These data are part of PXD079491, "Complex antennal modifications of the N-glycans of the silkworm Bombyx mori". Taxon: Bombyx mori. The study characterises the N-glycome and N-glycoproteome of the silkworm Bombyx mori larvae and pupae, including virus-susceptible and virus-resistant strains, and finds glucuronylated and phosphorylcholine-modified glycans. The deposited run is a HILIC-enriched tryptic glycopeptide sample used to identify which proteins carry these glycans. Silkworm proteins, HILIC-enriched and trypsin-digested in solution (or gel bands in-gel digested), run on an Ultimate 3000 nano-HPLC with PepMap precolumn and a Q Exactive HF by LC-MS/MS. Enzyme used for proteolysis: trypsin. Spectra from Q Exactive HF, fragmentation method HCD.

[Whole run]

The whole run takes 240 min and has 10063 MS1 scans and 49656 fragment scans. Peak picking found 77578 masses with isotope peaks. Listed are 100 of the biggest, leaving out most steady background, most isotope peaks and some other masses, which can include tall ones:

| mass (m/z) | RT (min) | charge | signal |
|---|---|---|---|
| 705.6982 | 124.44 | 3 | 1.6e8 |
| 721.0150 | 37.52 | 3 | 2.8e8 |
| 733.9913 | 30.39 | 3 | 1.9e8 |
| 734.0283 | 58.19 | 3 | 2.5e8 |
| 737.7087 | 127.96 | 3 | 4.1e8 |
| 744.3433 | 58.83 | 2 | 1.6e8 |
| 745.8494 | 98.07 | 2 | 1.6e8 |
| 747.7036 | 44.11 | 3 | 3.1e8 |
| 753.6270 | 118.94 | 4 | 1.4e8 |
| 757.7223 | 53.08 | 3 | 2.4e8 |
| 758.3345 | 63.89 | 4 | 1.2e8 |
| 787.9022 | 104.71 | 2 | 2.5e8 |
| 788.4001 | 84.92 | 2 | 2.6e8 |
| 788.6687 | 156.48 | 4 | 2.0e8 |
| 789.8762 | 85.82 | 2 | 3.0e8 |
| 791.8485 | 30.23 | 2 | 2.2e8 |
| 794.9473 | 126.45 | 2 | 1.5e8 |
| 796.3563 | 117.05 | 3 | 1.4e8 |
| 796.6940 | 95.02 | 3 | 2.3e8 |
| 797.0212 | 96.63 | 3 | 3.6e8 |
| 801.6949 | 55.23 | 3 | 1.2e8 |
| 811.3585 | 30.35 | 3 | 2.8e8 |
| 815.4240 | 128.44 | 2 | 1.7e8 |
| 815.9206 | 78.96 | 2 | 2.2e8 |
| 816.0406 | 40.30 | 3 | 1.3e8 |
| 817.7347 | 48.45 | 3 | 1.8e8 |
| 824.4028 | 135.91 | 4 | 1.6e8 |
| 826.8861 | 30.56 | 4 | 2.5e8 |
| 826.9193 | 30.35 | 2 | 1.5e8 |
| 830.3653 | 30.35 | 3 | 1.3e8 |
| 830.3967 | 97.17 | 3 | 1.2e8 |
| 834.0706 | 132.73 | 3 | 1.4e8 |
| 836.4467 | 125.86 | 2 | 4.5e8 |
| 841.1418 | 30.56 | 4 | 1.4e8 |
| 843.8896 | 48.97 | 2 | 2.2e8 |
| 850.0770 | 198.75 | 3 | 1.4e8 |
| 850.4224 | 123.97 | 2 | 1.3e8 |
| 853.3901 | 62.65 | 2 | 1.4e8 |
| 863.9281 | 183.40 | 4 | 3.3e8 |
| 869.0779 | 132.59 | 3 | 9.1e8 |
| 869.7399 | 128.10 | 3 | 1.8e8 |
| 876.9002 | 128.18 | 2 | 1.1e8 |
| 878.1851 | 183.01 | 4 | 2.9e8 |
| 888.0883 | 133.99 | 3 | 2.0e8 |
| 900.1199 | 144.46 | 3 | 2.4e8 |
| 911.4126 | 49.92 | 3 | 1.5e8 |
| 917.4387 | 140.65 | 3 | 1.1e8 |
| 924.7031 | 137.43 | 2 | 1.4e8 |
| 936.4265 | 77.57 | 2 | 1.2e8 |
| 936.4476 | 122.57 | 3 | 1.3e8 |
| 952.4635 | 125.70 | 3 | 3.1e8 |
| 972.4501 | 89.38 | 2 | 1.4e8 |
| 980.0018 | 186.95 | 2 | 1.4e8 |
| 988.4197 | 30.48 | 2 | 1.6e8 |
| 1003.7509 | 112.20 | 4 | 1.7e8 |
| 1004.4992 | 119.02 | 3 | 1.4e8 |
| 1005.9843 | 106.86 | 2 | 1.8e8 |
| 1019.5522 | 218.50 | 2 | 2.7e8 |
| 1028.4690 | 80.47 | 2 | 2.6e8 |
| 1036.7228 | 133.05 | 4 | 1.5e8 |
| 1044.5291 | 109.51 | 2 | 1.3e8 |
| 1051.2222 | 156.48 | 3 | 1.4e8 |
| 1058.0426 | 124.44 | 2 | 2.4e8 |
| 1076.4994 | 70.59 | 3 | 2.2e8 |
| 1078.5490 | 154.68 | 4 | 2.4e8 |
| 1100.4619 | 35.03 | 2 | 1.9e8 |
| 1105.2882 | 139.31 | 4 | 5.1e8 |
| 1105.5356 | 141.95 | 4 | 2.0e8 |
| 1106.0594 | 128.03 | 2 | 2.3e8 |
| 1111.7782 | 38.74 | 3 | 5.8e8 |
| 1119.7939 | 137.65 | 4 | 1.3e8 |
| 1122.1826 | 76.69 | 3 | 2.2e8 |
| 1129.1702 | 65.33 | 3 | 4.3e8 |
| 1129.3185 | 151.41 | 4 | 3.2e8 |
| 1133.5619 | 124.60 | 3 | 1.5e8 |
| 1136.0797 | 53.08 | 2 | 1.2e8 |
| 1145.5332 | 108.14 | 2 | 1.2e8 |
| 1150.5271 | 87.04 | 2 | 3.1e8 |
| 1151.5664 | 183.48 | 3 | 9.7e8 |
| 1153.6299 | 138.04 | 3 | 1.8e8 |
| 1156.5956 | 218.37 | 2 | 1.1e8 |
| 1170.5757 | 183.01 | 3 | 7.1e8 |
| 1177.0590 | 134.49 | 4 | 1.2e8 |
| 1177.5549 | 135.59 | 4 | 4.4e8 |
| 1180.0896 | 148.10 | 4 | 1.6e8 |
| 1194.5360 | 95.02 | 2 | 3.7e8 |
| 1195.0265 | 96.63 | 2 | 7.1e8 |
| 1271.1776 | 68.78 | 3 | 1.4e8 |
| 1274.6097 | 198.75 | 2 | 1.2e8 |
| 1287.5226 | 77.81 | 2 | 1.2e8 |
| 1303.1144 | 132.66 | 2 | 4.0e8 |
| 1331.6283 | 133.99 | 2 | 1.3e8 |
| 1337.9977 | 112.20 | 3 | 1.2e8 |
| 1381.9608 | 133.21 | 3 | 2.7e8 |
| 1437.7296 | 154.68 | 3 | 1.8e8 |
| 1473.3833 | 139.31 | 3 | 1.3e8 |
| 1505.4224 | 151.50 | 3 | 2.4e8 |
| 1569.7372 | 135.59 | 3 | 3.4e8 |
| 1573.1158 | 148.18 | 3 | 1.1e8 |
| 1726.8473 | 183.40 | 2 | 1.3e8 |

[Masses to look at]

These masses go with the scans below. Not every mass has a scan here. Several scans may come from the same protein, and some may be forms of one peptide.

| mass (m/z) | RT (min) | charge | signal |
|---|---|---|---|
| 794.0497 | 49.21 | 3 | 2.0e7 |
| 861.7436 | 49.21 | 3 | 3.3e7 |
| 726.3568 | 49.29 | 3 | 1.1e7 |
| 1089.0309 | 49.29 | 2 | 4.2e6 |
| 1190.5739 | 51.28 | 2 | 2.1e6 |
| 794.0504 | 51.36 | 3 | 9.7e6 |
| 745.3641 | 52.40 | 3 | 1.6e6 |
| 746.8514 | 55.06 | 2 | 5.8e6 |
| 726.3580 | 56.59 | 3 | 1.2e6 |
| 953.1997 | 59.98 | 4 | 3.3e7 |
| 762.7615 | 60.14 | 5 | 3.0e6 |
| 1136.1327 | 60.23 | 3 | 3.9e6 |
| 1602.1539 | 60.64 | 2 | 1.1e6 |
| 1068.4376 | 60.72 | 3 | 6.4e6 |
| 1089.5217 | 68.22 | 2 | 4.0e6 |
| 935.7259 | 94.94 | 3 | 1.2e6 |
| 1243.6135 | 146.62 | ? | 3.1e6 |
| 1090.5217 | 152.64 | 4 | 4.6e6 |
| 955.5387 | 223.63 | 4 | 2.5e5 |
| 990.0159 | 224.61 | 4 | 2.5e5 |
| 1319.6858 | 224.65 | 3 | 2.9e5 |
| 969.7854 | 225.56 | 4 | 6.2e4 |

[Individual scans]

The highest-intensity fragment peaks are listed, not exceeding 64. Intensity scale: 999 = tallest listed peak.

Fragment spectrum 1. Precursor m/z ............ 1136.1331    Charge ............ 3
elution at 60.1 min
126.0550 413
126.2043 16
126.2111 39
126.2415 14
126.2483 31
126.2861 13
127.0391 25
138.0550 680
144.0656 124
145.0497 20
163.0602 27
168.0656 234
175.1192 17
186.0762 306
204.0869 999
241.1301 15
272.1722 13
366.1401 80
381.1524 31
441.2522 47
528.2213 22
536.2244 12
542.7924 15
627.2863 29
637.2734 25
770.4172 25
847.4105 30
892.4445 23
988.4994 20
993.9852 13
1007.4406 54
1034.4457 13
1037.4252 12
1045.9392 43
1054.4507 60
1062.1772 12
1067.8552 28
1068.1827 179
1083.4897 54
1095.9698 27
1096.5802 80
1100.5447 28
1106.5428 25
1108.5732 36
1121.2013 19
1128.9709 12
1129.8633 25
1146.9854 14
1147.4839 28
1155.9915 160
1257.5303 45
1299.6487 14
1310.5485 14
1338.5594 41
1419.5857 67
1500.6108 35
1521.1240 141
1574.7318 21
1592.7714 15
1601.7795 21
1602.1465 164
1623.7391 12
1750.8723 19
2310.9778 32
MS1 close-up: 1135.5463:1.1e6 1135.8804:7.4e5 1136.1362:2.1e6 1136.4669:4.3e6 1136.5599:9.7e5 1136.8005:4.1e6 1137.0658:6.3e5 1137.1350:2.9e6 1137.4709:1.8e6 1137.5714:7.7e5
Explained peaks:
* 175.1192 = y1
* 536.2244 = y4
* 637.2734 = y5
* 847.4105 = y7
* 1007.4406 = y8
* 1310.5485 = y11
* 381.1524 = b3
* 528.2213 = b4
* 627.2863 = b5
* 138.0550 = HexNAc fragment oxonium
* 144.0656 = HexNAc fragment oxonium
* 168.0656 = HexNAc-2H2O oxonium
* 186.0762 = HexNAc-H2O oxonium
* 204.0869 = HexNAc oxonium
* 366.1401 = HexHexNAc oxonium
* 1054.4507 = Y0++
* 1155.9915 = Y1++
* 1257.5303 = Y2++
* 1338.5594 = Y3++
* 1419.5857 = Y4++
* 1500.6108 = Y5++
* 2310.9778 = Y1
ID: NEHFVGN(HexNAc4Hex3)STDC(cam)PITC(cam)SNR
Probability correct: 90%
Protein: TIL domain-containing protein (A0A8R1WGP3)

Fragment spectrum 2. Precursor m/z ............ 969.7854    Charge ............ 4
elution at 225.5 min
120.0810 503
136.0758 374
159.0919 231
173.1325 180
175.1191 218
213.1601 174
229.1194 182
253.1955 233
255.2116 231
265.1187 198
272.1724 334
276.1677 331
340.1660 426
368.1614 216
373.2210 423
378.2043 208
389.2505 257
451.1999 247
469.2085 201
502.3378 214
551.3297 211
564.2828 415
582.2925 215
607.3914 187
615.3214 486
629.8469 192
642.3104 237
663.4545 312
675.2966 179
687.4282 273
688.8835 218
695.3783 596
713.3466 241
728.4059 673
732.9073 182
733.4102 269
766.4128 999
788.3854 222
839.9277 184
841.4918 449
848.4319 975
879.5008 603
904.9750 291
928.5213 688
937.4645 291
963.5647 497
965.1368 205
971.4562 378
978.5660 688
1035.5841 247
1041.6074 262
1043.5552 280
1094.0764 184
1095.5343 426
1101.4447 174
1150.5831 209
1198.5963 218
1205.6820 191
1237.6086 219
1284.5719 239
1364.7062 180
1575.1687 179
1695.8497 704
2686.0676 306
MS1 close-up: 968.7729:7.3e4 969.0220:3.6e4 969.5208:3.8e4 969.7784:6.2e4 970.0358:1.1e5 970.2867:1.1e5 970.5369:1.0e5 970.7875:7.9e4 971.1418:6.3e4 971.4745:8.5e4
Explained peaks:
* 175.1191 = y1
* 272.1724 = y2
* 373.2210 = y3
* 615.3214 = y5
* 728.4059 = y6
* 841.4918 = y7
* 928.5213 = y8
* 1041.6074 = y9
* 1364.7062 = y11
* 1695.8497 = y14
* 848.4319 = y14++
* 904.9750 = y15++
* 368.1614 = b2
* 469.2085 = b3
* 582.2925 = b4
* 695.3783 = b5
* 766.4128 = b6
* 879.5008 = b7
* 978.5660 = b8
* 1035.5841 = b9
* 451.1999 = b3-H2O
* 564.2828 = b4-H2O
* 340.1660 = a2
* 213.1601 = internal LV
* 265.1187 = internal YT
* 378.2043 = internal YTI
* 120.0810 = imm F
* 136.0758 = imm Y
ID: (cam)-FYTILALVGGTTVALLTYILPSFC(cam)YLSLINQTPR
Probability correct: 75%
Next best: something unlisted (25%)
Protein: Similar to amino acid transporter (os, G1UH29), if the peptide is right

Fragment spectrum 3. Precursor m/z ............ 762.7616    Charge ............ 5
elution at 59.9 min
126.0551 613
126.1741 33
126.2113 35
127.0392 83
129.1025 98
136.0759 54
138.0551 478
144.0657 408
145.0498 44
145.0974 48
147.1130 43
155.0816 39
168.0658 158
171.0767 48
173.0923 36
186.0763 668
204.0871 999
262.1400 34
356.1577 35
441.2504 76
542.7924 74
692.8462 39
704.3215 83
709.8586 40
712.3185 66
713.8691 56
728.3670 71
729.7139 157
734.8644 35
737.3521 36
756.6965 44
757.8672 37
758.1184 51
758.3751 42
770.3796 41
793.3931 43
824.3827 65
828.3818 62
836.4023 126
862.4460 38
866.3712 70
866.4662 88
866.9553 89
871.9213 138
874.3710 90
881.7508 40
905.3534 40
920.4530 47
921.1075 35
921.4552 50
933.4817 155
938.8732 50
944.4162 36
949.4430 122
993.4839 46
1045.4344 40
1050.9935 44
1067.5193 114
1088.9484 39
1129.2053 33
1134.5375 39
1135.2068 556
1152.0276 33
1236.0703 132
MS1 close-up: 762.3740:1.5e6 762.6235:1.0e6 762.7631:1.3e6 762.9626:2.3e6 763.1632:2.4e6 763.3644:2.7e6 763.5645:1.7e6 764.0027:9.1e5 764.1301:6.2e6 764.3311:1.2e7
Explained peaks: -
ID: unidentified

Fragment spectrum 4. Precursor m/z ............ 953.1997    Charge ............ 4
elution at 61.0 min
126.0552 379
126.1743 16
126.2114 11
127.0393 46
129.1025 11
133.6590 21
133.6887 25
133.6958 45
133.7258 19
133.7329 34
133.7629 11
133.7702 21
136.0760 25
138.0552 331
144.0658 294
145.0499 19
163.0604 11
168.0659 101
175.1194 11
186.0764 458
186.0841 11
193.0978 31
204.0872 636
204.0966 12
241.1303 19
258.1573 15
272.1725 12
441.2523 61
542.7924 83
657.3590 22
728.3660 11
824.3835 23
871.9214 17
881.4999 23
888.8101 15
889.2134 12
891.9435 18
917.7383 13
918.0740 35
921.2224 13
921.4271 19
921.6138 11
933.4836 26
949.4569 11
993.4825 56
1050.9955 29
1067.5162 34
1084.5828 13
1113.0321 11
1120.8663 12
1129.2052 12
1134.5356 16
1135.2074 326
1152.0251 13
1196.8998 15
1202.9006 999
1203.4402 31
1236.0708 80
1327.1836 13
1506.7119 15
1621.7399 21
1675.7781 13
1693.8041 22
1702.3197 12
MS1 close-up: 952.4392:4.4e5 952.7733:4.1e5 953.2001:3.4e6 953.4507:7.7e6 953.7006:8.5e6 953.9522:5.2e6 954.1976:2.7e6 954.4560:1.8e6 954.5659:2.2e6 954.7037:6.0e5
Explained peaks: -
ID: unidentified

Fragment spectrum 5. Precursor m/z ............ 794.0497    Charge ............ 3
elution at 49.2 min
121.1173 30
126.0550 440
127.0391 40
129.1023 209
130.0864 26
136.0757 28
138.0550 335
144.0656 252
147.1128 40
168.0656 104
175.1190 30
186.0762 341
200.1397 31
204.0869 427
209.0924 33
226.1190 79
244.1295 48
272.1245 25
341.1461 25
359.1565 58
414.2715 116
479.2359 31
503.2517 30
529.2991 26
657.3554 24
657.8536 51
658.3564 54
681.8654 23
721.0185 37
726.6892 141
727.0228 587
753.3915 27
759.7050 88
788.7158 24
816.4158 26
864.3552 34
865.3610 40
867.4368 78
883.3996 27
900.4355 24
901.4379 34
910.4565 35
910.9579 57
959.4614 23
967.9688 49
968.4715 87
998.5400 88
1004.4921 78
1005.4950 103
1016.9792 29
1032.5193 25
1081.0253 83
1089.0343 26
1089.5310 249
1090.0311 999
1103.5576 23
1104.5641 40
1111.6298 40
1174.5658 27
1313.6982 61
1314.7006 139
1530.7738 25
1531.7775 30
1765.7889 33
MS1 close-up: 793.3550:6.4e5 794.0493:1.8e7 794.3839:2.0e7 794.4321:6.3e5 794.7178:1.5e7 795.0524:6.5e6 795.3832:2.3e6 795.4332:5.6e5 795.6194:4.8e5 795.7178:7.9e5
Explained peaks:
* 147.1128 = y1
* 414.2715 = y4
* 529.2991 = y5
* 753.3915 = y7
* 867.4368 = y8
* 1004.4921 = y9
* 1103.5576 = y10
* 1313.6982 = y12
* 657.3554 = y12++
* 244.1295 = b2
* 359.1565 = b3
* 864.3552 = b8
* 129.1023 = y1-H2O
* 130.0864 = y1-NH3
* 901.4379 = y17-NH3++
* 226.1190 = b2-H2O
* 341.1461 = b3-H2O
* 138.0550 = HexNAc fragment oxonium
* 144.0656 = HexNAc fragment oxonium
* 168.0656 = HexNAc-2H2O oxonium
* 186.0762 = HexNAc-H2O oxonium
* 204.0869 = HexNAc oxonium
* 1089.0343 = Y0++
ID: DKDSTTSEPLVHNSHDGPLK + O-linked sugar of composition HexNAc1 (+203.079 Da) (site open)
Probability correct: 90%
Protein: Cuticle protein (A0A8R2LYH4)

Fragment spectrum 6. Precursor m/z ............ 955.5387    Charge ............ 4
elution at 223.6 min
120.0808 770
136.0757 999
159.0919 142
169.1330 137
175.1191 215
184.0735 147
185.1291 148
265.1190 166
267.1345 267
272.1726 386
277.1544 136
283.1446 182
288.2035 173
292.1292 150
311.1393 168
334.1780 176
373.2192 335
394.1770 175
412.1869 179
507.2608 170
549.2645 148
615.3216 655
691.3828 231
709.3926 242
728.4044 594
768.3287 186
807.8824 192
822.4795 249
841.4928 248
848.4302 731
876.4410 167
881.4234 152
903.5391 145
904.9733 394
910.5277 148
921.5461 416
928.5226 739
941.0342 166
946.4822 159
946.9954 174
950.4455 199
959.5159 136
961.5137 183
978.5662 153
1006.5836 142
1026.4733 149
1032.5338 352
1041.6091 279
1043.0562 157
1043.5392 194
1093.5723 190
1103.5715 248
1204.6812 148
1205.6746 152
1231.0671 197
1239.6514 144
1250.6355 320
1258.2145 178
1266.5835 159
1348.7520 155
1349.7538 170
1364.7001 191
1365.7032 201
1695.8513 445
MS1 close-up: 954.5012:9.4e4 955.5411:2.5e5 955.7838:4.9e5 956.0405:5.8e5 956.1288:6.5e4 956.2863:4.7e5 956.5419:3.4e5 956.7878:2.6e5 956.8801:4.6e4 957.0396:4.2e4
Explained peaks:
* 175.1191 = y1
* 272.1726 = y2
* 373.2192 = y3
* 615.3216 = y5
* 728.4044 = y6
* 841.4928 = y7
* 928.5226 = y8
* 1041.6091 = y9
* 1364.7001 = y11
* 1695.8513 = y14
* 848.4302 = y14++
* 904.9733 = y15++
* 961.5137 = y16++
* 1043.0562 = y17++
* 1093.5723 = y18++
* 311.1393 = b2
* 412.1869 = b3
* 709.3926 = b6
* 822.4795 = b7
* 921.5461 = b8
* 978.5662 = b9
* 394.1770 = b3-H2O
* 507.2608 = b4-H2O
* 691.3828 = b6-H2O
* 903.5391 = b8-H2O
* 283.1446 = a2
* 185.1291 = internal LA
* 265.1190 = internal YT
* 277.1544 = internal YI
* 120.0808 = imm F
* 136.0757 = imm Y
* 1365.7032 = y11 13C
ID: FYTILALVGGTTVALLTYILPSFC(cam)YLSLINQTPR
Probability correct: 99%
Protein: Similar to amino acid transporter (os, G1UH29)

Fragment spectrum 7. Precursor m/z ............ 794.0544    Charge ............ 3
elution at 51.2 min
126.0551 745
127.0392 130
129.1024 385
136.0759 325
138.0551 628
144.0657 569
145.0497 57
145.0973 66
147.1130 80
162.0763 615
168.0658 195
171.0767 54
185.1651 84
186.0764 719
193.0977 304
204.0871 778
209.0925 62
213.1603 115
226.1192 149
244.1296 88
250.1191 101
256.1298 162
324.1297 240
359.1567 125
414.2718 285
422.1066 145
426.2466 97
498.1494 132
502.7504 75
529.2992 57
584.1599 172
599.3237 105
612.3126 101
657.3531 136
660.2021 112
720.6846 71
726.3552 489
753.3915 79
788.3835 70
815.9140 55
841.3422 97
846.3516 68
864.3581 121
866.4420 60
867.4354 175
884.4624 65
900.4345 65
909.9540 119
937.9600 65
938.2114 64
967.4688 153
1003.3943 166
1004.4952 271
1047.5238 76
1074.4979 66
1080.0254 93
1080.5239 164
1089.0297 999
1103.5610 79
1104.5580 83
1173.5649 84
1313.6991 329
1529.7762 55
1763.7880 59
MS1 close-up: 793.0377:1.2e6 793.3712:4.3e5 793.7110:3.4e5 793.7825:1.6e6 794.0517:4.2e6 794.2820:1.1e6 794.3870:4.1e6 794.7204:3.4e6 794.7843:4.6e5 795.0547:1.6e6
Explained peaks:
* 147.1130 = y1
* 414.2718 = y4
* 529.2992 = y5
* 753.3915 = y7
* 867.4354 = y8
* 1004.4952 = y9
* 502.7504 = y9++
* 1103.5610 = y10
* 1313.6991 = y12
* 657.3531 = y12++
* 1529.7762 = y14
* 815.9140 = y15++
* 866.4420 = y16++
* 909.9540 = y17++
* 967.4688 = y18++
* 244.1296 = b2
* 359.1567 = b3
* 864.3581 = b8
* 1074.4979 = b10
* 1173.5649 = b11
* 1763.7880 = b16
* 129.1024 = y1-H2O
* 226.1192 = b2-H2O
* 171.0767 = b3-H2O++
* 846.3516 = b8-H2O
* 138.0551 = HexNAc fragment oxonium
* 144.0657 = HexNAc fragment oxonium
* 168.0658 = HexNAc-2H2O oxonium
* 186.0764 = HexNAc-H2O oxonium
* 204.0871 = HexNAc oxonium
* 726.3552 = Y0+++
* 1089.0297 = Y0++
* 185.1651 = internal LV-CO
* 213.1603 = internal LV
* 1104.5580 = y10 13C
ID: DKDSTTSEPLVHNSHDGPLK, carrying O-linked sugar of composition HexNAc1 (+203.079 Da) at an undetermined site
Probability correct: 90%
Protein: Cuticle protein (A0A8R2LYH4)

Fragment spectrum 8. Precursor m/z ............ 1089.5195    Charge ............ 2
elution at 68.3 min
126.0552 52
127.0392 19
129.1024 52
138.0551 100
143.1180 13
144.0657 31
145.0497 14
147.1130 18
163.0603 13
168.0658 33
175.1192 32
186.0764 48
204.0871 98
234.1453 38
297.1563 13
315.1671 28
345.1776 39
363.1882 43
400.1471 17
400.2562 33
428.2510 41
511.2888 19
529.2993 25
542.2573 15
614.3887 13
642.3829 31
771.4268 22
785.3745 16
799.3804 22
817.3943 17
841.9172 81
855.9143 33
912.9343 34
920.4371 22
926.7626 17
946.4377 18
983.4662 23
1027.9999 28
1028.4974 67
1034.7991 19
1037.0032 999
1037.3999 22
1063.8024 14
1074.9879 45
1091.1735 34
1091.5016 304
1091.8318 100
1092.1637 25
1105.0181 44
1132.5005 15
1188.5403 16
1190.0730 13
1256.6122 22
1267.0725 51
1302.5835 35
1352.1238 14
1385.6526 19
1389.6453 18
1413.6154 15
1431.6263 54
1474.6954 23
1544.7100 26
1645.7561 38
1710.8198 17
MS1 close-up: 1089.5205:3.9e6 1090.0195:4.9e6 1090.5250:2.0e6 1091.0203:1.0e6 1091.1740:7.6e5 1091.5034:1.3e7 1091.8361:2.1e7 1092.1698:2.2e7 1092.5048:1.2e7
Explained peaks:
* 147.1130 = y1
* 529.2993 = y5
* 129.1024 = y1-H2O
* 511.2888 = y5-H2O
ID: DKDSTTSEPLVHN(deam)SHDGPLK
Probability correct: 30%
Next best: TLM(ox)AMC(cam)RDAAGGMRYLESK picked at isotope +1 (10%); DKDSTTSEPLVHNSHDGPLK picked at isotope +1 (10%); something unlisted (50%)
Protein: Cuticle protein (A0A8R2LYH4), if the peptide is right

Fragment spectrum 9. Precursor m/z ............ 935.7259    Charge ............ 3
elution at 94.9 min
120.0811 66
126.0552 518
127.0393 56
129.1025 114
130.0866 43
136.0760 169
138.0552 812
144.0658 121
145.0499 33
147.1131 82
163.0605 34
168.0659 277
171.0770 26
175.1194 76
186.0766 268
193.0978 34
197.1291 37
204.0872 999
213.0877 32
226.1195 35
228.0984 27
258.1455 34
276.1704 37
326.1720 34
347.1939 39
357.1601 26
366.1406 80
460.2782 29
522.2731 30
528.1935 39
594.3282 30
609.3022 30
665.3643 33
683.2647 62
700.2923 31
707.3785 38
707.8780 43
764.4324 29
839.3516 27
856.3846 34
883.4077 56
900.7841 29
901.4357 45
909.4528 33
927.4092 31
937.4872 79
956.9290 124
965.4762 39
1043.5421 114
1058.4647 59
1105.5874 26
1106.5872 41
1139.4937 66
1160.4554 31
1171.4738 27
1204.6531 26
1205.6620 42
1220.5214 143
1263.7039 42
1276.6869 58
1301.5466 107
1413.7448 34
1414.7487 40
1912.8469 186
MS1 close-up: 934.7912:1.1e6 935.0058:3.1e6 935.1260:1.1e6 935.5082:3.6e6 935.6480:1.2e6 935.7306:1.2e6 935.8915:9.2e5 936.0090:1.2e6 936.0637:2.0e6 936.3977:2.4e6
Explained peaks:
* 175.1194 = y1
* 276.1704 = y2
* 197.1291 = b2
* 357.1601 = b3
* 138.0552 = HexNAc fragment oxonium
* 144.0658 = HexNAc fragment oxonium
* 168.0659 = HexNAc-2H2O oxonium
* 186.0766 = HexNAc-H2O oxonium
* 204.0872 = HexNAc oxonium
* 366.1406 = HexHexNAc oxonium
* 528.1935 = Hex2HexNAc oxonium
* 956.9290 = Y1++
* 1058.4647 = Y2++
* 1220.5214 = Y4++
* 1912.8469 = Y1
* 136.0760 = imm Y
ID: VPC(cam)ITDYC(cam)PVN(HexNAc3Hex3)DTR
Probability correct: 90%
Protein: TIL domain-containing protein (A0A8R1WGP3)

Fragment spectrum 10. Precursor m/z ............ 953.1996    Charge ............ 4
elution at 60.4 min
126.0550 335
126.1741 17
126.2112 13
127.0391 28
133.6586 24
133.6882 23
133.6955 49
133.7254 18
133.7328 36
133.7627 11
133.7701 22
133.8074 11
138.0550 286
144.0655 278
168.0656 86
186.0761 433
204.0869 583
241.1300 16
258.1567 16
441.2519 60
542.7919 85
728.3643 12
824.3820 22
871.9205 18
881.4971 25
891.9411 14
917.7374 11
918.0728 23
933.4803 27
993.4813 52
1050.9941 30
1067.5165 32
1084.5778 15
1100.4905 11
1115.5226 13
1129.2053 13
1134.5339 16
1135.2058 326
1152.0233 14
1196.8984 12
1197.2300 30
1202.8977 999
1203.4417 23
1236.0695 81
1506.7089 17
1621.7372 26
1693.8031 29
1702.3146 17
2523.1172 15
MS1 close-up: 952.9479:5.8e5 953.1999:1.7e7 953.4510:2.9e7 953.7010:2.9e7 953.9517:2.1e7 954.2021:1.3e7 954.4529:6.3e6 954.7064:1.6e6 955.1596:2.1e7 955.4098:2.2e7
Explained peaks: -
ID: no reliable match

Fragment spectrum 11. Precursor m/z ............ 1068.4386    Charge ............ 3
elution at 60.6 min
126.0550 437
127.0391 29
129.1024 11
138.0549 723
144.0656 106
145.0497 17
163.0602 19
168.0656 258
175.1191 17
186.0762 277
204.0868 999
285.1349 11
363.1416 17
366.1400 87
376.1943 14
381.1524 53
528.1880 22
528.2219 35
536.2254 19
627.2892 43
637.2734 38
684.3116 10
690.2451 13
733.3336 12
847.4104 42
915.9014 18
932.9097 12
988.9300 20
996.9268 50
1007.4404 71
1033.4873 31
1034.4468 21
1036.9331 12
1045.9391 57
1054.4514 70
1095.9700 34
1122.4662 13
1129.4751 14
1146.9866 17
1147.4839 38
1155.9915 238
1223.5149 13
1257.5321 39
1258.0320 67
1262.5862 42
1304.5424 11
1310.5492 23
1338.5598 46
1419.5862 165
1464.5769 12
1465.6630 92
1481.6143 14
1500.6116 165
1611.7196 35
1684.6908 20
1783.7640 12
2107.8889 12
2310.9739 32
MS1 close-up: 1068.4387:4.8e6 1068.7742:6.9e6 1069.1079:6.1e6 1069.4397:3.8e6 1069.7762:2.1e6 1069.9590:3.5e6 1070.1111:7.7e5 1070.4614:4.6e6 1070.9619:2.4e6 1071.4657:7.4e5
Explained peaks:
* 175.1191 = y1
* 376.1943 = y3
* 536.2254 = y4
* 637.2734 = y5
* 847.4104 = y7
* 1007.4404 = y8
* 1122.4662 = y9
* 1223.5149 = y10
* 1310.5492 = y11
* 1481.6143 = y13
* 932.9097 = y16++
* 381.1524 = b3
* 528.2219 = b4
* 627.2892 = b5
* 684.3116 = b6
* 733.3336 = y6-NH3
* 1464.5769 = y13-NH3
* 363.1416 = b3-H2O
* 138.0549 = HexNAc fragment oxonium
* 144.0656 = HexNAc fragment oxonium
* 168.0656 = HexNAc-2H2O oxonium
* 186.0762 = HexNAc-H2O oxonium
* 204.0868 = HexNAc oxonium
* 366.1400 = HexHexNAc oxonium
* 528.1880 = Hex2HexNAc oxonium
* 1054.4514 = Y0++
* 1155.9915 = Y1++
* 1257.5321 = Y2++
* 1338.5598 = Y3++
* 1419.5862 = Y4++
* 1500.6116 = Y5++
* 2107.8889 = Y0
* 2310.9739 = Y1
* 285.1349 = internal HF
* 1258.0320 = Y2++ 13C
ID: NEHFVGN(HexNAc3Hex3)STDC(cam)PITC(cam)SNR
Probability correct: 90%
Protein: TIL domain-containing protein (A0A8R1WGP3)

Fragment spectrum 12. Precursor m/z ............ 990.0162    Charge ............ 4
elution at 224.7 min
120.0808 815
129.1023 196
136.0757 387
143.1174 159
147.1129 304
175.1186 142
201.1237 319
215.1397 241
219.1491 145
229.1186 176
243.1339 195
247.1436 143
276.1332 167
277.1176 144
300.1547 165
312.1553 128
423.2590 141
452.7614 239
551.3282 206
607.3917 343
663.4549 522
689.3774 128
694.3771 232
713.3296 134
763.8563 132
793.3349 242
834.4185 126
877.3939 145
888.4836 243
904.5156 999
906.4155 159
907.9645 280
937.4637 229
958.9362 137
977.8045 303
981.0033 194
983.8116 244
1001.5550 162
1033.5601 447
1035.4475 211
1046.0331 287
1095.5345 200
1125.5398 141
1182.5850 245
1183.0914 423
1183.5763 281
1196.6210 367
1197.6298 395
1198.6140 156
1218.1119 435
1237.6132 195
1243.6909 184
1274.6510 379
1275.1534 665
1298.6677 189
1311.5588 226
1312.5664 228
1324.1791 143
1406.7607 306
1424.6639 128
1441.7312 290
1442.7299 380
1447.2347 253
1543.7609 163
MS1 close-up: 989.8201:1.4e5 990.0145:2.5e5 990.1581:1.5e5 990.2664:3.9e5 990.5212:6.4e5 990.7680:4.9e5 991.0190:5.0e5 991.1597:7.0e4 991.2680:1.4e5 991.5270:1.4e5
Explained peaks:
* 175.1186 = y1
* 834.4185 = y13++
* 907.9645 = y14++
* 1046.0331 = y16++
* 1182.5850 = y18++
* 1218.1119 = y19++
* 1274.6510 = y20++
* 1324.1791 = y21++
* 229.1186 = b2
* 312.1553 = b3-H2O
* 201.1237 = a2
* 276.1332 = internal AFG
* 120.0808 = imm F
* 136.0757 = imm Y
* 1183.0914 = y18++ 13C
* 1275.1534 = y20++ 13C
ID: DLTFTGVIAFGSTVIAC(cam)ILYFIEMMNEVRPFVFR
Probability correct: 90%
Protein: Similar to amino acid transporter (os, G1UH29)
Looks chimeric with: IEGGDSSFLEFEITGSTYEPIGDVYLK [z=3] - y1 147.1129, b2 243.1339, b3 300.1547, y3 423.2590, y6 694.3771, b8 793.3349, y8 904.5156, b9 906.4155, y9 1033.5601, y10 1196.6210, b13 1424.6639, y13 1441.7312

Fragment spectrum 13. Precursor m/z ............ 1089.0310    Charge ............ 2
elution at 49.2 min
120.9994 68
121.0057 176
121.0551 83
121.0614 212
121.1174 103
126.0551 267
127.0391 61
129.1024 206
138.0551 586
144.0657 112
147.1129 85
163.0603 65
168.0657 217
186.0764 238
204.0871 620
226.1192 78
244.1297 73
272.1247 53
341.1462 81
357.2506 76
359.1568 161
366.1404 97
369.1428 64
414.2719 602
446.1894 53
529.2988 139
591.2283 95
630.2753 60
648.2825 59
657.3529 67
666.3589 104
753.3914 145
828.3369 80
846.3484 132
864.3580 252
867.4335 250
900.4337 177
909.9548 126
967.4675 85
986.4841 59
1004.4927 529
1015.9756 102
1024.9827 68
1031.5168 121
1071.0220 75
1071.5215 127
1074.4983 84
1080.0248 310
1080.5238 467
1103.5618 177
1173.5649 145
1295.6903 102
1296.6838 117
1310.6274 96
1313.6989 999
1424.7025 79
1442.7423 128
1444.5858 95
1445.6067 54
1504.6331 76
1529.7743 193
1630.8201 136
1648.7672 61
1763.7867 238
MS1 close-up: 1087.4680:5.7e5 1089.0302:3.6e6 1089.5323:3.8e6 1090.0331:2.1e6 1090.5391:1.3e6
Explained peaks:
* 147.1129 = y1
* 357.2506 = y3
* 414.2719 = y4
* 529.2988 = y5
* 666.3589 = y6
* 753.3914 = y7
* 867.4335 = y8
* 1004.4927 = y9
* 1103.5618 = y10
* 1313.6989 = y12
* 657.3529 = y12++
* 1442.7423 = y13
* 1529.7743 = y14
* 1630.8201 = y15
* 909.9548 = y17++
* 967.4675 = y18++
* 1031.5168 = y19++
* 244.1297 = b2
* 359.1568 = b3
* 446.1894 = b4
* 648.2825 = b6
* 864.3580 = b8
* 1074.4983 = b10
* 1173.5649 = b11
* 1310.6274 = b12
* 1648.7672 = b15
* 1763.7867 = b16
* 1015.9756 = b19++
* 129.1024 = y1-H2O
* 986.4841 = y9-H2O
* 1295.6903 = y12-H2O
* 1296.6838 = y12-NH3
* 226.1192 = b2-H2O
* 341.1462 = b3-H2O
* 630.2753 = b6-H2O
* 846.3484 = b8-H2O
* 1080.0248 = p-H2O++
* 1080.5238 = p-NH3++
ID: DKDSTTSEPLVHNSHDGPLK
Probability correct: 99%
Protein: Cuticle protein (A0A8R2LYH4)

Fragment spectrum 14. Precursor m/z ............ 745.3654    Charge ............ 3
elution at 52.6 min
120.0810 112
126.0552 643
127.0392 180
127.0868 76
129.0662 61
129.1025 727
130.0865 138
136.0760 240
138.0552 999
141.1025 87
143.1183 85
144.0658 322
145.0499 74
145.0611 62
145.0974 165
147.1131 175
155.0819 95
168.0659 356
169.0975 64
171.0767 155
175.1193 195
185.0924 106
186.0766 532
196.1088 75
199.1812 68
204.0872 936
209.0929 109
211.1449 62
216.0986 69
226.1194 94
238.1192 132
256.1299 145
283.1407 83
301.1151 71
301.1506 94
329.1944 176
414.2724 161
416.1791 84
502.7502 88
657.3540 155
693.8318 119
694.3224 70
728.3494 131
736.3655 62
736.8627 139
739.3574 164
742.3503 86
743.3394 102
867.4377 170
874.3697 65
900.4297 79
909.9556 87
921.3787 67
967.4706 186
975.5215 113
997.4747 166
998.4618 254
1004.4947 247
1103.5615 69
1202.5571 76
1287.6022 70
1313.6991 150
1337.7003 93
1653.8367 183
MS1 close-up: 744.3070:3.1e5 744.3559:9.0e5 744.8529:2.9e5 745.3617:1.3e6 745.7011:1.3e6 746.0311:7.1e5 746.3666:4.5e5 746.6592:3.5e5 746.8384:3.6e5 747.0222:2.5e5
Explained peaks:
* 147.1131 = y1
* 414.2724 = y4
* 867.4377 = y8
* 1004.4947 = y9
* 502.7502 = y9++
* 1103.5615 = y10
* 1313.6991 = y12
* 657.3540 = y12++
* 909.9556 = y17++
* 967.4706 = y18++
* 301.1506 = b2
* 416.1791 = b3
* 921.3787 = b8
* 129.1025 = y1-H2O
* 130.0865 = y1-NH3
* 736.3655 = y7-NH3
* 283.1407 = b2-H2O
* 145.0611 = a1
* 739.3574 = p-H2O+++
ID: (cam)-DKDSTTSEPLVHNSHDGPLK
Probability correct: 35%
Next best: something unlisted (65%)
Protein: Cuticle protein (A0A8R2LYH4), if the peptide is right

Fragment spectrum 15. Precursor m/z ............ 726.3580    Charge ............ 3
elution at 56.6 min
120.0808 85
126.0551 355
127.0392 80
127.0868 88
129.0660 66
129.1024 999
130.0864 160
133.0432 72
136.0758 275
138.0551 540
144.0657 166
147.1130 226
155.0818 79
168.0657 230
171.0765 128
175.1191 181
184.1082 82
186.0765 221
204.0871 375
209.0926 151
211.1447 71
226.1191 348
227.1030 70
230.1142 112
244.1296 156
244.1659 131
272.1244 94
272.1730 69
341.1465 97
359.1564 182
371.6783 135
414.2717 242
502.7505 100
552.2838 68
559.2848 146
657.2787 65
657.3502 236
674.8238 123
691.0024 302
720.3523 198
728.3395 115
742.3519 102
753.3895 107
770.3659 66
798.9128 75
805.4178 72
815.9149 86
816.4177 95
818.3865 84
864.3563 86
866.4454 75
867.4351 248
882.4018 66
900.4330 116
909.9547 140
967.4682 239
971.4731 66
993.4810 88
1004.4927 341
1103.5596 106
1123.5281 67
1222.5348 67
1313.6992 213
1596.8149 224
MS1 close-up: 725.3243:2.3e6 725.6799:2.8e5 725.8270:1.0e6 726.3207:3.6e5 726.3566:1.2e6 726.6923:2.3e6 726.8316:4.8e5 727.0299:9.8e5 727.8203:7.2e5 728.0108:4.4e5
The same neutral mass as scan 13, in a different charge state, but 7 min later. Recurring here: that scan's y7, y8, y9, y10, y12, y12++, y17++ and y18++.
Explained peaks:
* 147.1130 = y1
* 414.2717 = y4
* 753.3895 = y7
* 867.4351 = y8
* 1004.4927 = y9
* 502.7505 = y9++
* 1103.5596 = y10
* 552.2838 = y10++
* 1313.6992 = y12
* 657.3502 = y12++
* 815.9149 = y15++
* 866.4454 = y16++
* 909.9547 = y17++
* 967.4682 = y18++
* 244.1296 = b2
* 359.1564 = b3
* 864.3563 = b8
* 882.4018 = b16++
* 129.1024 = y1-H2O
* 130.0864 = y1-NH3
* 226.1191 = b2-H2O
* 227.1030 = b2-NH3
* 341.1465 = b3-H2O
* 171.0765 = b3-H2O++
* 720.3523 = p-H2O+++
* 816.4177 = y15++ 13C
ID: DKDSTTSEPLVHNSHDGPLK
Probability correct: 99%
Protein: Cuticle protein (A0A8R2LYH4)

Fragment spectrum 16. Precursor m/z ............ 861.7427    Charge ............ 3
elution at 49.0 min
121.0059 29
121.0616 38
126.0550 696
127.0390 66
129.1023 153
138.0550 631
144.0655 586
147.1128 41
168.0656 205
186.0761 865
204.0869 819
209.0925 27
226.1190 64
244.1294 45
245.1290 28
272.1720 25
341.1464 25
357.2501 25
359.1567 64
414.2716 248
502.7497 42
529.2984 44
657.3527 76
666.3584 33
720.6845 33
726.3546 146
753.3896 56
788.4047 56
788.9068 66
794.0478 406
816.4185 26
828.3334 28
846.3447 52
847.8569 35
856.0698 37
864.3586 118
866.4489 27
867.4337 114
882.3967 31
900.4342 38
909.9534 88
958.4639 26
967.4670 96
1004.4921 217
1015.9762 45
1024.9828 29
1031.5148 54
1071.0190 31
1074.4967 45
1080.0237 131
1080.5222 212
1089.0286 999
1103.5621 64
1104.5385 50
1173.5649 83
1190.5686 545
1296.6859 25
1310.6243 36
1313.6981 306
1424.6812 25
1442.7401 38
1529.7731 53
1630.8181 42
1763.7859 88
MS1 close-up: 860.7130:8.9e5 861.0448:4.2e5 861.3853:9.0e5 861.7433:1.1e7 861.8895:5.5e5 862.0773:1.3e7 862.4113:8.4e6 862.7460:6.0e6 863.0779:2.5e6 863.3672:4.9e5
Explained peaks:
* 147.1128 = y1
* 357.2501 = y3
* 414.2716 = y4
* 529.2984 = y5
* 666.3584 = y6
* 753.3896 = y7
* 867.4337 = y8
* 1004.4921 = y9
* 502.7497 = y9++
* 1103.5621 = y10
* 1313.6981 = y12
* 657.3527 = y12++
* 1442.7401 = y13
* 1529.7731 = y14
* 1630.8181 = y15
* 909.9534 = y17++
* 967.4670 = y18++
* 1031.5148 = y19++
* 244.1294 = b2
* 359.1567 = b3
* 864.3586 = b8
* 1074.4967 = b10
* 1173.5649 = b11
* 1310.6243 = b12
* 1763.7859 = b16
* 882.3967 = b16++
* 1015.9762 = b19++
* 129.1023 = y1-H2O
* 958.4639 = y18-H2O++
* 226.1190 = b2-H2O
* 341.1464 = b3-H2O
* 846.3447 = b8-H2O
* 138.0550 = HexNAc fragment oxonium
* 144.0655 = HexNAc fragment oxonium
* 168.0656 = HexNAc-2H2O oxonium
* 186.0761 = HexNAc-H2O oxonium
* 204.0869 = HexNAc oxonium
* 726.3546 = Y0+++
* 794.0478 = Y1+++
* 1089.0286 = Y0++
* 1190.5686 = Y1++
ID: DKDSTTSEPLVHNSHDGPLK + O-linked sugar of composition HexNAc2 (+406.159 Da) (site open)
Probability correct: 90%
Protein: Cuticle protein (A0A8R2LYH4)

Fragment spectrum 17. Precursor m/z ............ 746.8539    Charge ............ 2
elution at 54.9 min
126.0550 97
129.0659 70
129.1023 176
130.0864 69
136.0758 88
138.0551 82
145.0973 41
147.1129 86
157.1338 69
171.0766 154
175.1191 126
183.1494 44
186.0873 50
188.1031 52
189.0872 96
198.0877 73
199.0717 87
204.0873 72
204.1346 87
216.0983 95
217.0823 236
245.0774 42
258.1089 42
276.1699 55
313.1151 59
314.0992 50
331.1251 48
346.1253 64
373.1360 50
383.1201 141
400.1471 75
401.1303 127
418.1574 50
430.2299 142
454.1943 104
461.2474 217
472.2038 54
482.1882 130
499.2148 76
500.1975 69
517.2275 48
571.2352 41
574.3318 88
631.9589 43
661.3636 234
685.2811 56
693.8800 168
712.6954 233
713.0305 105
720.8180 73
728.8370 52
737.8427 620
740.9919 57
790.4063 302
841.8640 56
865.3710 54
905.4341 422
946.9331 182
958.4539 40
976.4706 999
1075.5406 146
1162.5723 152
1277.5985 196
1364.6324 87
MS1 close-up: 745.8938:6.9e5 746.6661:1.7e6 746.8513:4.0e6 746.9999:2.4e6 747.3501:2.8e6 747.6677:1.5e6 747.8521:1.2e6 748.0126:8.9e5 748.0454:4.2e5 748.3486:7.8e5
Explained peaks:
* 175.1191 = y1
* 276.1699 = y2
* 461.2474 = y4
* 574.3318 = y5
* 661.3636 = y6
* 790.4063 = y7
* 905.4341 = y8
* 976.4706 = y9
* 1075.5406 = y10
* 1162.5723 = y11
* 1277.5985 = y12
* 1364.6324 = y13
* 216.0983 = b2
* 331.1251 = b3
* 418.1574 = b4
* 517.2275 = b5
* 958.4539 = y9-H2O
* 198.0877 = b2-H2O
* 199.0717 = b2-NH3
* 313.1151 = b3-H2O
* 314.0992 = b3-NH3
* 400.1471 = b4-H2O
* 401.1303 = b4-NH3
* 499.2148 = b5-H2O
* 500.1975 = b5-NH3
* 571.2352 = b6-NH3
* 685.2811 = b7-H2O
* 188.1031 = a2
* 737.8427 = p-H2O++
* 186.0873 = internal GQ
* 189.0872 = internal ES-CO
* 217.0823 = internal ES
* 245.0774 = internal DE
ID: QSDSVADESIGQTR
Probability correct: 99%
Protein: Cuticle protein (A0A8R2LYH4)

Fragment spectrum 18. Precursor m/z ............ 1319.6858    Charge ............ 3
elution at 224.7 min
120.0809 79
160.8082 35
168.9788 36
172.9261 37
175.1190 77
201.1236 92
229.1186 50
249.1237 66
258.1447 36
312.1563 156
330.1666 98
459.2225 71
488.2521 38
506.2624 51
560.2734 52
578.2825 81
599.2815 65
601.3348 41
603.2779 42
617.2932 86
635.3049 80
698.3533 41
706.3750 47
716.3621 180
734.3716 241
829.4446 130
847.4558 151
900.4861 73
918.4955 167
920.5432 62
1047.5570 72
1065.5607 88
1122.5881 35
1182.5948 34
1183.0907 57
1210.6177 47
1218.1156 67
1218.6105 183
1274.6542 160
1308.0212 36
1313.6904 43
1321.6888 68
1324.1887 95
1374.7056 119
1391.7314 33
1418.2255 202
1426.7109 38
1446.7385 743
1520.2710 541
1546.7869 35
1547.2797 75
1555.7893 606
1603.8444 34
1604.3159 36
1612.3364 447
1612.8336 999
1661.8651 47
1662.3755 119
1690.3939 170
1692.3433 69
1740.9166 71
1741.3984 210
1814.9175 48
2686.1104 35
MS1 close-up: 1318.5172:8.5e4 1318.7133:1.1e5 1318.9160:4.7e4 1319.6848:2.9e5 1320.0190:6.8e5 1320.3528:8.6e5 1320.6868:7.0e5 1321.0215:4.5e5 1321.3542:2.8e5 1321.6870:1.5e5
The same neutral mass as scan 12, at another charge and at about the same time. Recurring here: that scan's b2, y1, y18++, y19++, y20++ and y21++.
Explained peaks:
* 175.1190 = y1
* 920.5432 = y7
* 1814.9175 = y14
* 1182.5948 = y18++
* 1218.1156 = y19++
* 1274.6542 = y20++
* 1324.1887 = y21++
* 1374.7056 = y22++
* 1418.2255 = y23++
* 1446.7385 = y24++
* 1520.2710 = y25++
* 1555.7893 = y26++
* 1612.3364 = y27++
* 1661.8651 = y28++
* 1690.3939 = y29++
* 1740.9166 = y30++
* 229.1186 = b2
* 330.1666 = b3
* 578.2825 = b5
* 635.3049 = b6
* 734.3716 = b7
* 847.4558 = b8
* 918.4955 = b9
* 1065.5607 = b10
* 1122.5881 = b11
* 1546.7869 = y26-H2O++
* 1547.2797 = y26-NH3++
* 312.1563 = b3-H2O
* 459.2225 = b4-H2O
* 560.2734 = b5-H2O
* 617.2932 = b6-H2O
* 716.3621 = b7-H2O
* 829.4446 = b8-H2O
* 900.4861 = b9-H2O
* 1047.5570 = b10-H2O
* 1391.7314 = b14-H2O
* 201.1236 = a2
* 706.3750 = a7
* 1313.6904 = p-H2O+++
* 249.1237 = internal TF
* 258.1447 = internal TGV
* 120.0809 = imm F
* 1183.0907 = y18++ 13C
* 1218.6105 = y19++ 13C
* 1612.8336 = y27++ 13C
* 1662.3755 = y28++ 13C
ID: DLTFTGVIAFGSTVIAC(cam)ILYFIEMMNEVRPFVFR
Probability correct: 99%
Protein: Similar to amino acid transporter (os, G1UH29)

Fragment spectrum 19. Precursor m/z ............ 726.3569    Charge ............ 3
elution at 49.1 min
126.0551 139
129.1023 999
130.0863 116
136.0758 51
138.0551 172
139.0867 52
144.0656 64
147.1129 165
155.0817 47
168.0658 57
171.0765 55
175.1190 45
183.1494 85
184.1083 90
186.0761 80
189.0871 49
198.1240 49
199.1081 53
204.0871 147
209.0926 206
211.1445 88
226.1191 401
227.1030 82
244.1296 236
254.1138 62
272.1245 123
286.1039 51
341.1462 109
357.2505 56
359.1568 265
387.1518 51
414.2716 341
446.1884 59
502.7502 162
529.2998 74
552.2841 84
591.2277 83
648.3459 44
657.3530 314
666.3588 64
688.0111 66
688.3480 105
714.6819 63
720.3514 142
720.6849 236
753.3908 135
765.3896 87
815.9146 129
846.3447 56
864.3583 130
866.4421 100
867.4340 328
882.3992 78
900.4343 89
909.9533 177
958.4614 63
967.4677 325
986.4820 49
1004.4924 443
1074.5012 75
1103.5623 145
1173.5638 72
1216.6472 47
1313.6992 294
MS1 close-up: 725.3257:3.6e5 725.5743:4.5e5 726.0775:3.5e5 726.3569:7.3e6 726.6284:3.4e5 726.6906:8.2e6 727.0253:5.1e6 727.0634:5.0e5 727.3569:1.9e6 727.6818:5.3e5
The same neutral mass as scan 13, at another charge and at about the same time. Shared peaks include scan 13's y7, y8, y9, y10, y12, y12++, y17++ and y18++.
Explained peaks:
* 147.1129 = y1
* 357.2505 = y3
* 414.2716 = y4
* 529.2998 = y5
* 666.3588 = y6
* 753.3908 = y7
* 867.4340 = y8
* 1004.4924 = y9
* 502.7502 = y9++
* 1103.5623 = y10
* 552.2841 = y10++
* 1216.6472 = y11
* 1313.6992 = y12
* 657.3530 = y12++
* 765.3896 = y14++
* 815.9146 = y15++
* 866.4421 = y16++
* 909.9533 = y17++
* 967.4677 = y18++
* 688.0111 = y19+++
* 244.1296 = b2
* 359.1568 = b3
* 446.1884 = b4
* 864.3583 = b8
* 1074.5012 = b10
* 1173.5638 = b11
* 882.3992 = b16++
* 129.1023 = y1-H2O
* 130.0863 = y1-NH3
* 648.3459 = y6-H2O
* 986.4820 = y9-H2O
* 958.4614 = y18-H2O++
* 226.1191 = b2-H2O
* 227.1030 = b2-NH3
* 341.1462 = b3-H2O
* 171.0765 = b3-H2O++
* 846.3447 = b8-H2O
* 720.3514 = p-H2O+++
* 720.6849 = p-NH3+++
* 155.0817 = internal GP
* 183.1494 = internal PL-CO
* 189.0871 = internal ST
* 211.1445 = internal PL
* 688.3480 = y19+++ 13C
ID: DKDSTTSEPLVHNSHDGPLK
Probability correct: 99%
Protein: Cuticle protein (A0A8R2LYH4)

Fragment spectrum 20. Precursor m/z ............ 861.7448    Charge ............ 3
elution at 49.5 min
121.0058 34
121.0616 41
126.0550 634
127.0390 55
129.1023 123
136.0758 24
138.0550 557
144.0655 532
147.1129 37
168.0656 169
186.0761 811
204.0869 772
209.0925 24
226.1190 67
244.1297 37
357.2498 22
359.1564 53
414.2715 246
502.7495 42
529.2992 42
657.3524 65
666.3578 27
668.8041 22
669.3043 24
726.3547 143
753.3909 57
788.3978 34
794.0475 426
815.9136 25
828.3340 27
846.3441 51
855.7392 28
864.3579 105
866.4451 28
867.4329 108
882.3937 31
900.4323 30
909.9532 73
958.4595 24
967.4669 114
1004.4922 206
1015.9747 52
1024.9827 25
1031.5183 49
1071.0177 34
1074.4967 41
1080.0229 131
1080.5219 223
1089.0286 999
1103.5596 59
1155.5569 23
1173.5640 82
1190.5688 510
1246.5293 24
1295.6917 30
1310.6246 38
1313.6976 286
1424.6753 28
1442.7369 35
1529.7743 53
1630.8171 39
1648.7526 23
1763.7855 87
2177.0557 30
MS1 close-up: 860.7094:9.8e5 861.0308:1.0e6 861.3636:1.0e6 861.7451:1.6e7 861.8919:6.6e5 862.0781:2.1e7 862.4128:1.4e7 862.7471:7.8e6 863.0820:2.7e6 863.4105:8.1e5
Explained peaks:
* 147.1129 = y1
* 357.2498 = y3
* 414.2715 = y4
* 529.2992 = y5
* 666.3578 = y6
* 753.3909 = y7
* 867.4329 = y8
* 1004.4922 = y9
* 502.7495 = y9++
* 1103.5596 = y10
* 1313.6976 = y12
* 657.3524 = y12++
* 1442.7369 = y13
* 1529.7743 = y14
* 1630.8171 = y15
* 815.9136 = y15++
* 866.4451 = y16++
* 909.9532 = y17++
* 967.4669 = y18++
* 1031.5183 = y19++
* 244.1297 = b2
* 359.1564 = b3
* 864.3579 = b8
* 1074.4967 = b10
* 1173.5640 = b11
* 1310.6246 = b12
* 1424.6753 = b13
* 1648.7526 = b15
* 1763.7855 = b16
* 882.3937 = b16++
* 1015.9747 = b19++
* 129.1023 = y1-H2O
* 1295.6917 = y12-H2O
* 958.4595 = y18-H2O++
* 226.1190 = b2-H2O
* 846.3441 = b8-H2O
* 1155.5569 = b11-H2O
* 138.0550 = HexNAc fragment oxonium
* 144.0655 = HexNAc fragment oxonium
* 168.0656 = HexNAc-2H2O oxonium
* 186.0761 = HexNAc-H2O oxonium
* 204.0869 = HexNAc oxonium
* 726.3547 = Y0+++
* 794.0475 = Y1+++
* 1089.0286 = Y0++
* 1190.5688 = Y1++
* 2177.0557 = Y0
ID: DKDSTTSEPLVHNSHDGPLK with O-linked sugar of composition HexNAc2 (+406.159 Da); the site is not settled
Probability correct: 90%
Protein: Cuticle protein (A0A8R2LYH4)

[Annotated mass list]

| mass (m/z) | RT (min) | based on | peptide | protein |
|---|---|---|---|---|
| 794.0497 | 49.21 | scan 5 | DKDSTTSEPLVHNSHDGPLK, carrying O-linked sugar of composition HexNAc1 (+203.079 Da) at an undetermined site | Cuticle protein (A0A8R2LYH4) |
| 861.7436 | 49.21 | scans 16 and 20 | DKDSTTSEPLVHNSHDGPLK with O-linked sugar of composition HexNAc2 (+406.159 Da); the site is not settled | Cuticle protein (A0A8R2LYH4) |
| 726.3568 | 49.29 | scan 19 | DKDSTTSEPLVHNSHDGPLK | Cuticle protein (A0A8R2LYH4) |
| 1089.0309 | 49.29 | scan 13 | DKDSTTSEPLVHNSHDGPLK | Cuticle protein (A0A8R2LYH4) |
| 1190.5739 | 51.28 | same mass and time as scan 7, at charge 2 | DKDSTTSEPLVHNSHDGPLK with O-linked sugar of composition HexNAc1 (+203.079 Da) (unlocalised) | Cuticle protein (A0A8R2LYH4) |
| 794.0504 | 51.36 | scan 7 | DKDSTTSEPLVHNSHDGPLK, carrying O-linked sugar of composition HexNAc1 (+203.079 Da) at an undetermined site | Cuticle protein (A0A8R2LYH4) |
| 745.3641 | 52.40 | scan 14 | (cam)-DKDSTTSEPLVHNSHDGPLK (only a guess) | Cuticle protein (A0A8R2LYH4), if the peptide is right |
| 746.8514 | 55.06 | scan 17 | QSDSVADESIGQTR | Cuticle protein (A0A8R2LYH4) |
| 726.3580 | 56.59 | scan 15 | DKDSTTSEPLVHNSHDGPLK | Cuticle protein (A0A8R2LYH4) |
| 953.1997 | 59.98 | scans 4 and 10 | unassigned | - |
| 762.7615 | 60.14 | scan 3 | unassigned | - |
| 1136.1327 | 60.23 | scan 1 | NEHFVGN(HexNAc4Hex3)STDC(cam)PITC(cam)SNR | TIL domain-containing protein (A0A8R1WGP3) |
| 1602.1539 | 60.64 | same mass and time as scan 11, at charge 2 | NEHFVGN(HexNAc3Hex3)STDC(cam)PITC(cam)SNR | TIL domain-containing protein (A0A8R1WGP3) |
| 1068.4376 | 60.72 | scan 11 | NEHFVGN(HexNAc3Hex3)STDC(cam)PITC(cam)SNR | TIL domain-containing protein (A0A8R1WGP3) |
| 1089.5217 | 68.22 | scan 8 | DKDSTTSEPLVHN(deam)SHDGPLK (only a guess) | Cuticle protein (A0A8R2LYH4), if the peptide is right |
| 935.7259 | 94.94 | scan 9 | VPC(cam)ITDYC(cam)PVN(HexNAc3Hex3)DTR | TIL domain-containing protein (A0A8R1WGP3) |
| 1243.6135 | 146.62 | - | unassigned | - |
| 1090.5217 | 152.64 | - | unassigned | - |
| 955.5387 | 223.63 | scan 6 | FYTILALVGGTTVALLTYILPSFC(cam)YLSLINQTPR | Similar to amino acid transporter (G1UH29) |
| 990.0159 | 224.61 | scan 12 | DLTFTGVIAFGSTVIAC(cam)ILYFIEMMNEVRPFVFR | Similar to amino acid transporter (G1UH29) |
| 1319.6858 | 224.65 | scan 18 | DLTFTGVIAFGSTVIAC(cam)ILYFIEMMNEVRPFVFR | Similar to amino acid transporter (G1UH29) |
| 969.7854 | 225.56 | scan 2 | (cam)-FYTILALVGGTTVALLTYILPSFC(cam)YLSLINQTPR (uncertain) | Similar to amino acid transporter (G1UH29), if the peptide is right |

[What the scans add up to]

- Scans 1, 9 and 11: 2 peptides of TIL domain-containing protein (A0A8R1WGP3). These scans cover residues 28-45 and 271-284 of its 394 residues.
- Scans 5, 7, 13, 15, 16, 17, 19 and 20: 2 peptides of Cuticle protein (A0A8R2LYH4). These scans cover residues 150-169 and 274-287 of its 822 residues. Scans 8 and 14 may belong here too.
- Scans 6, 12 and 18: 2 peptides of Similar to amino acid transporter (os, G1UH29). These scans cover residues 185-218 and 362-395 of its 445 residues. Scan 2 may belong here too.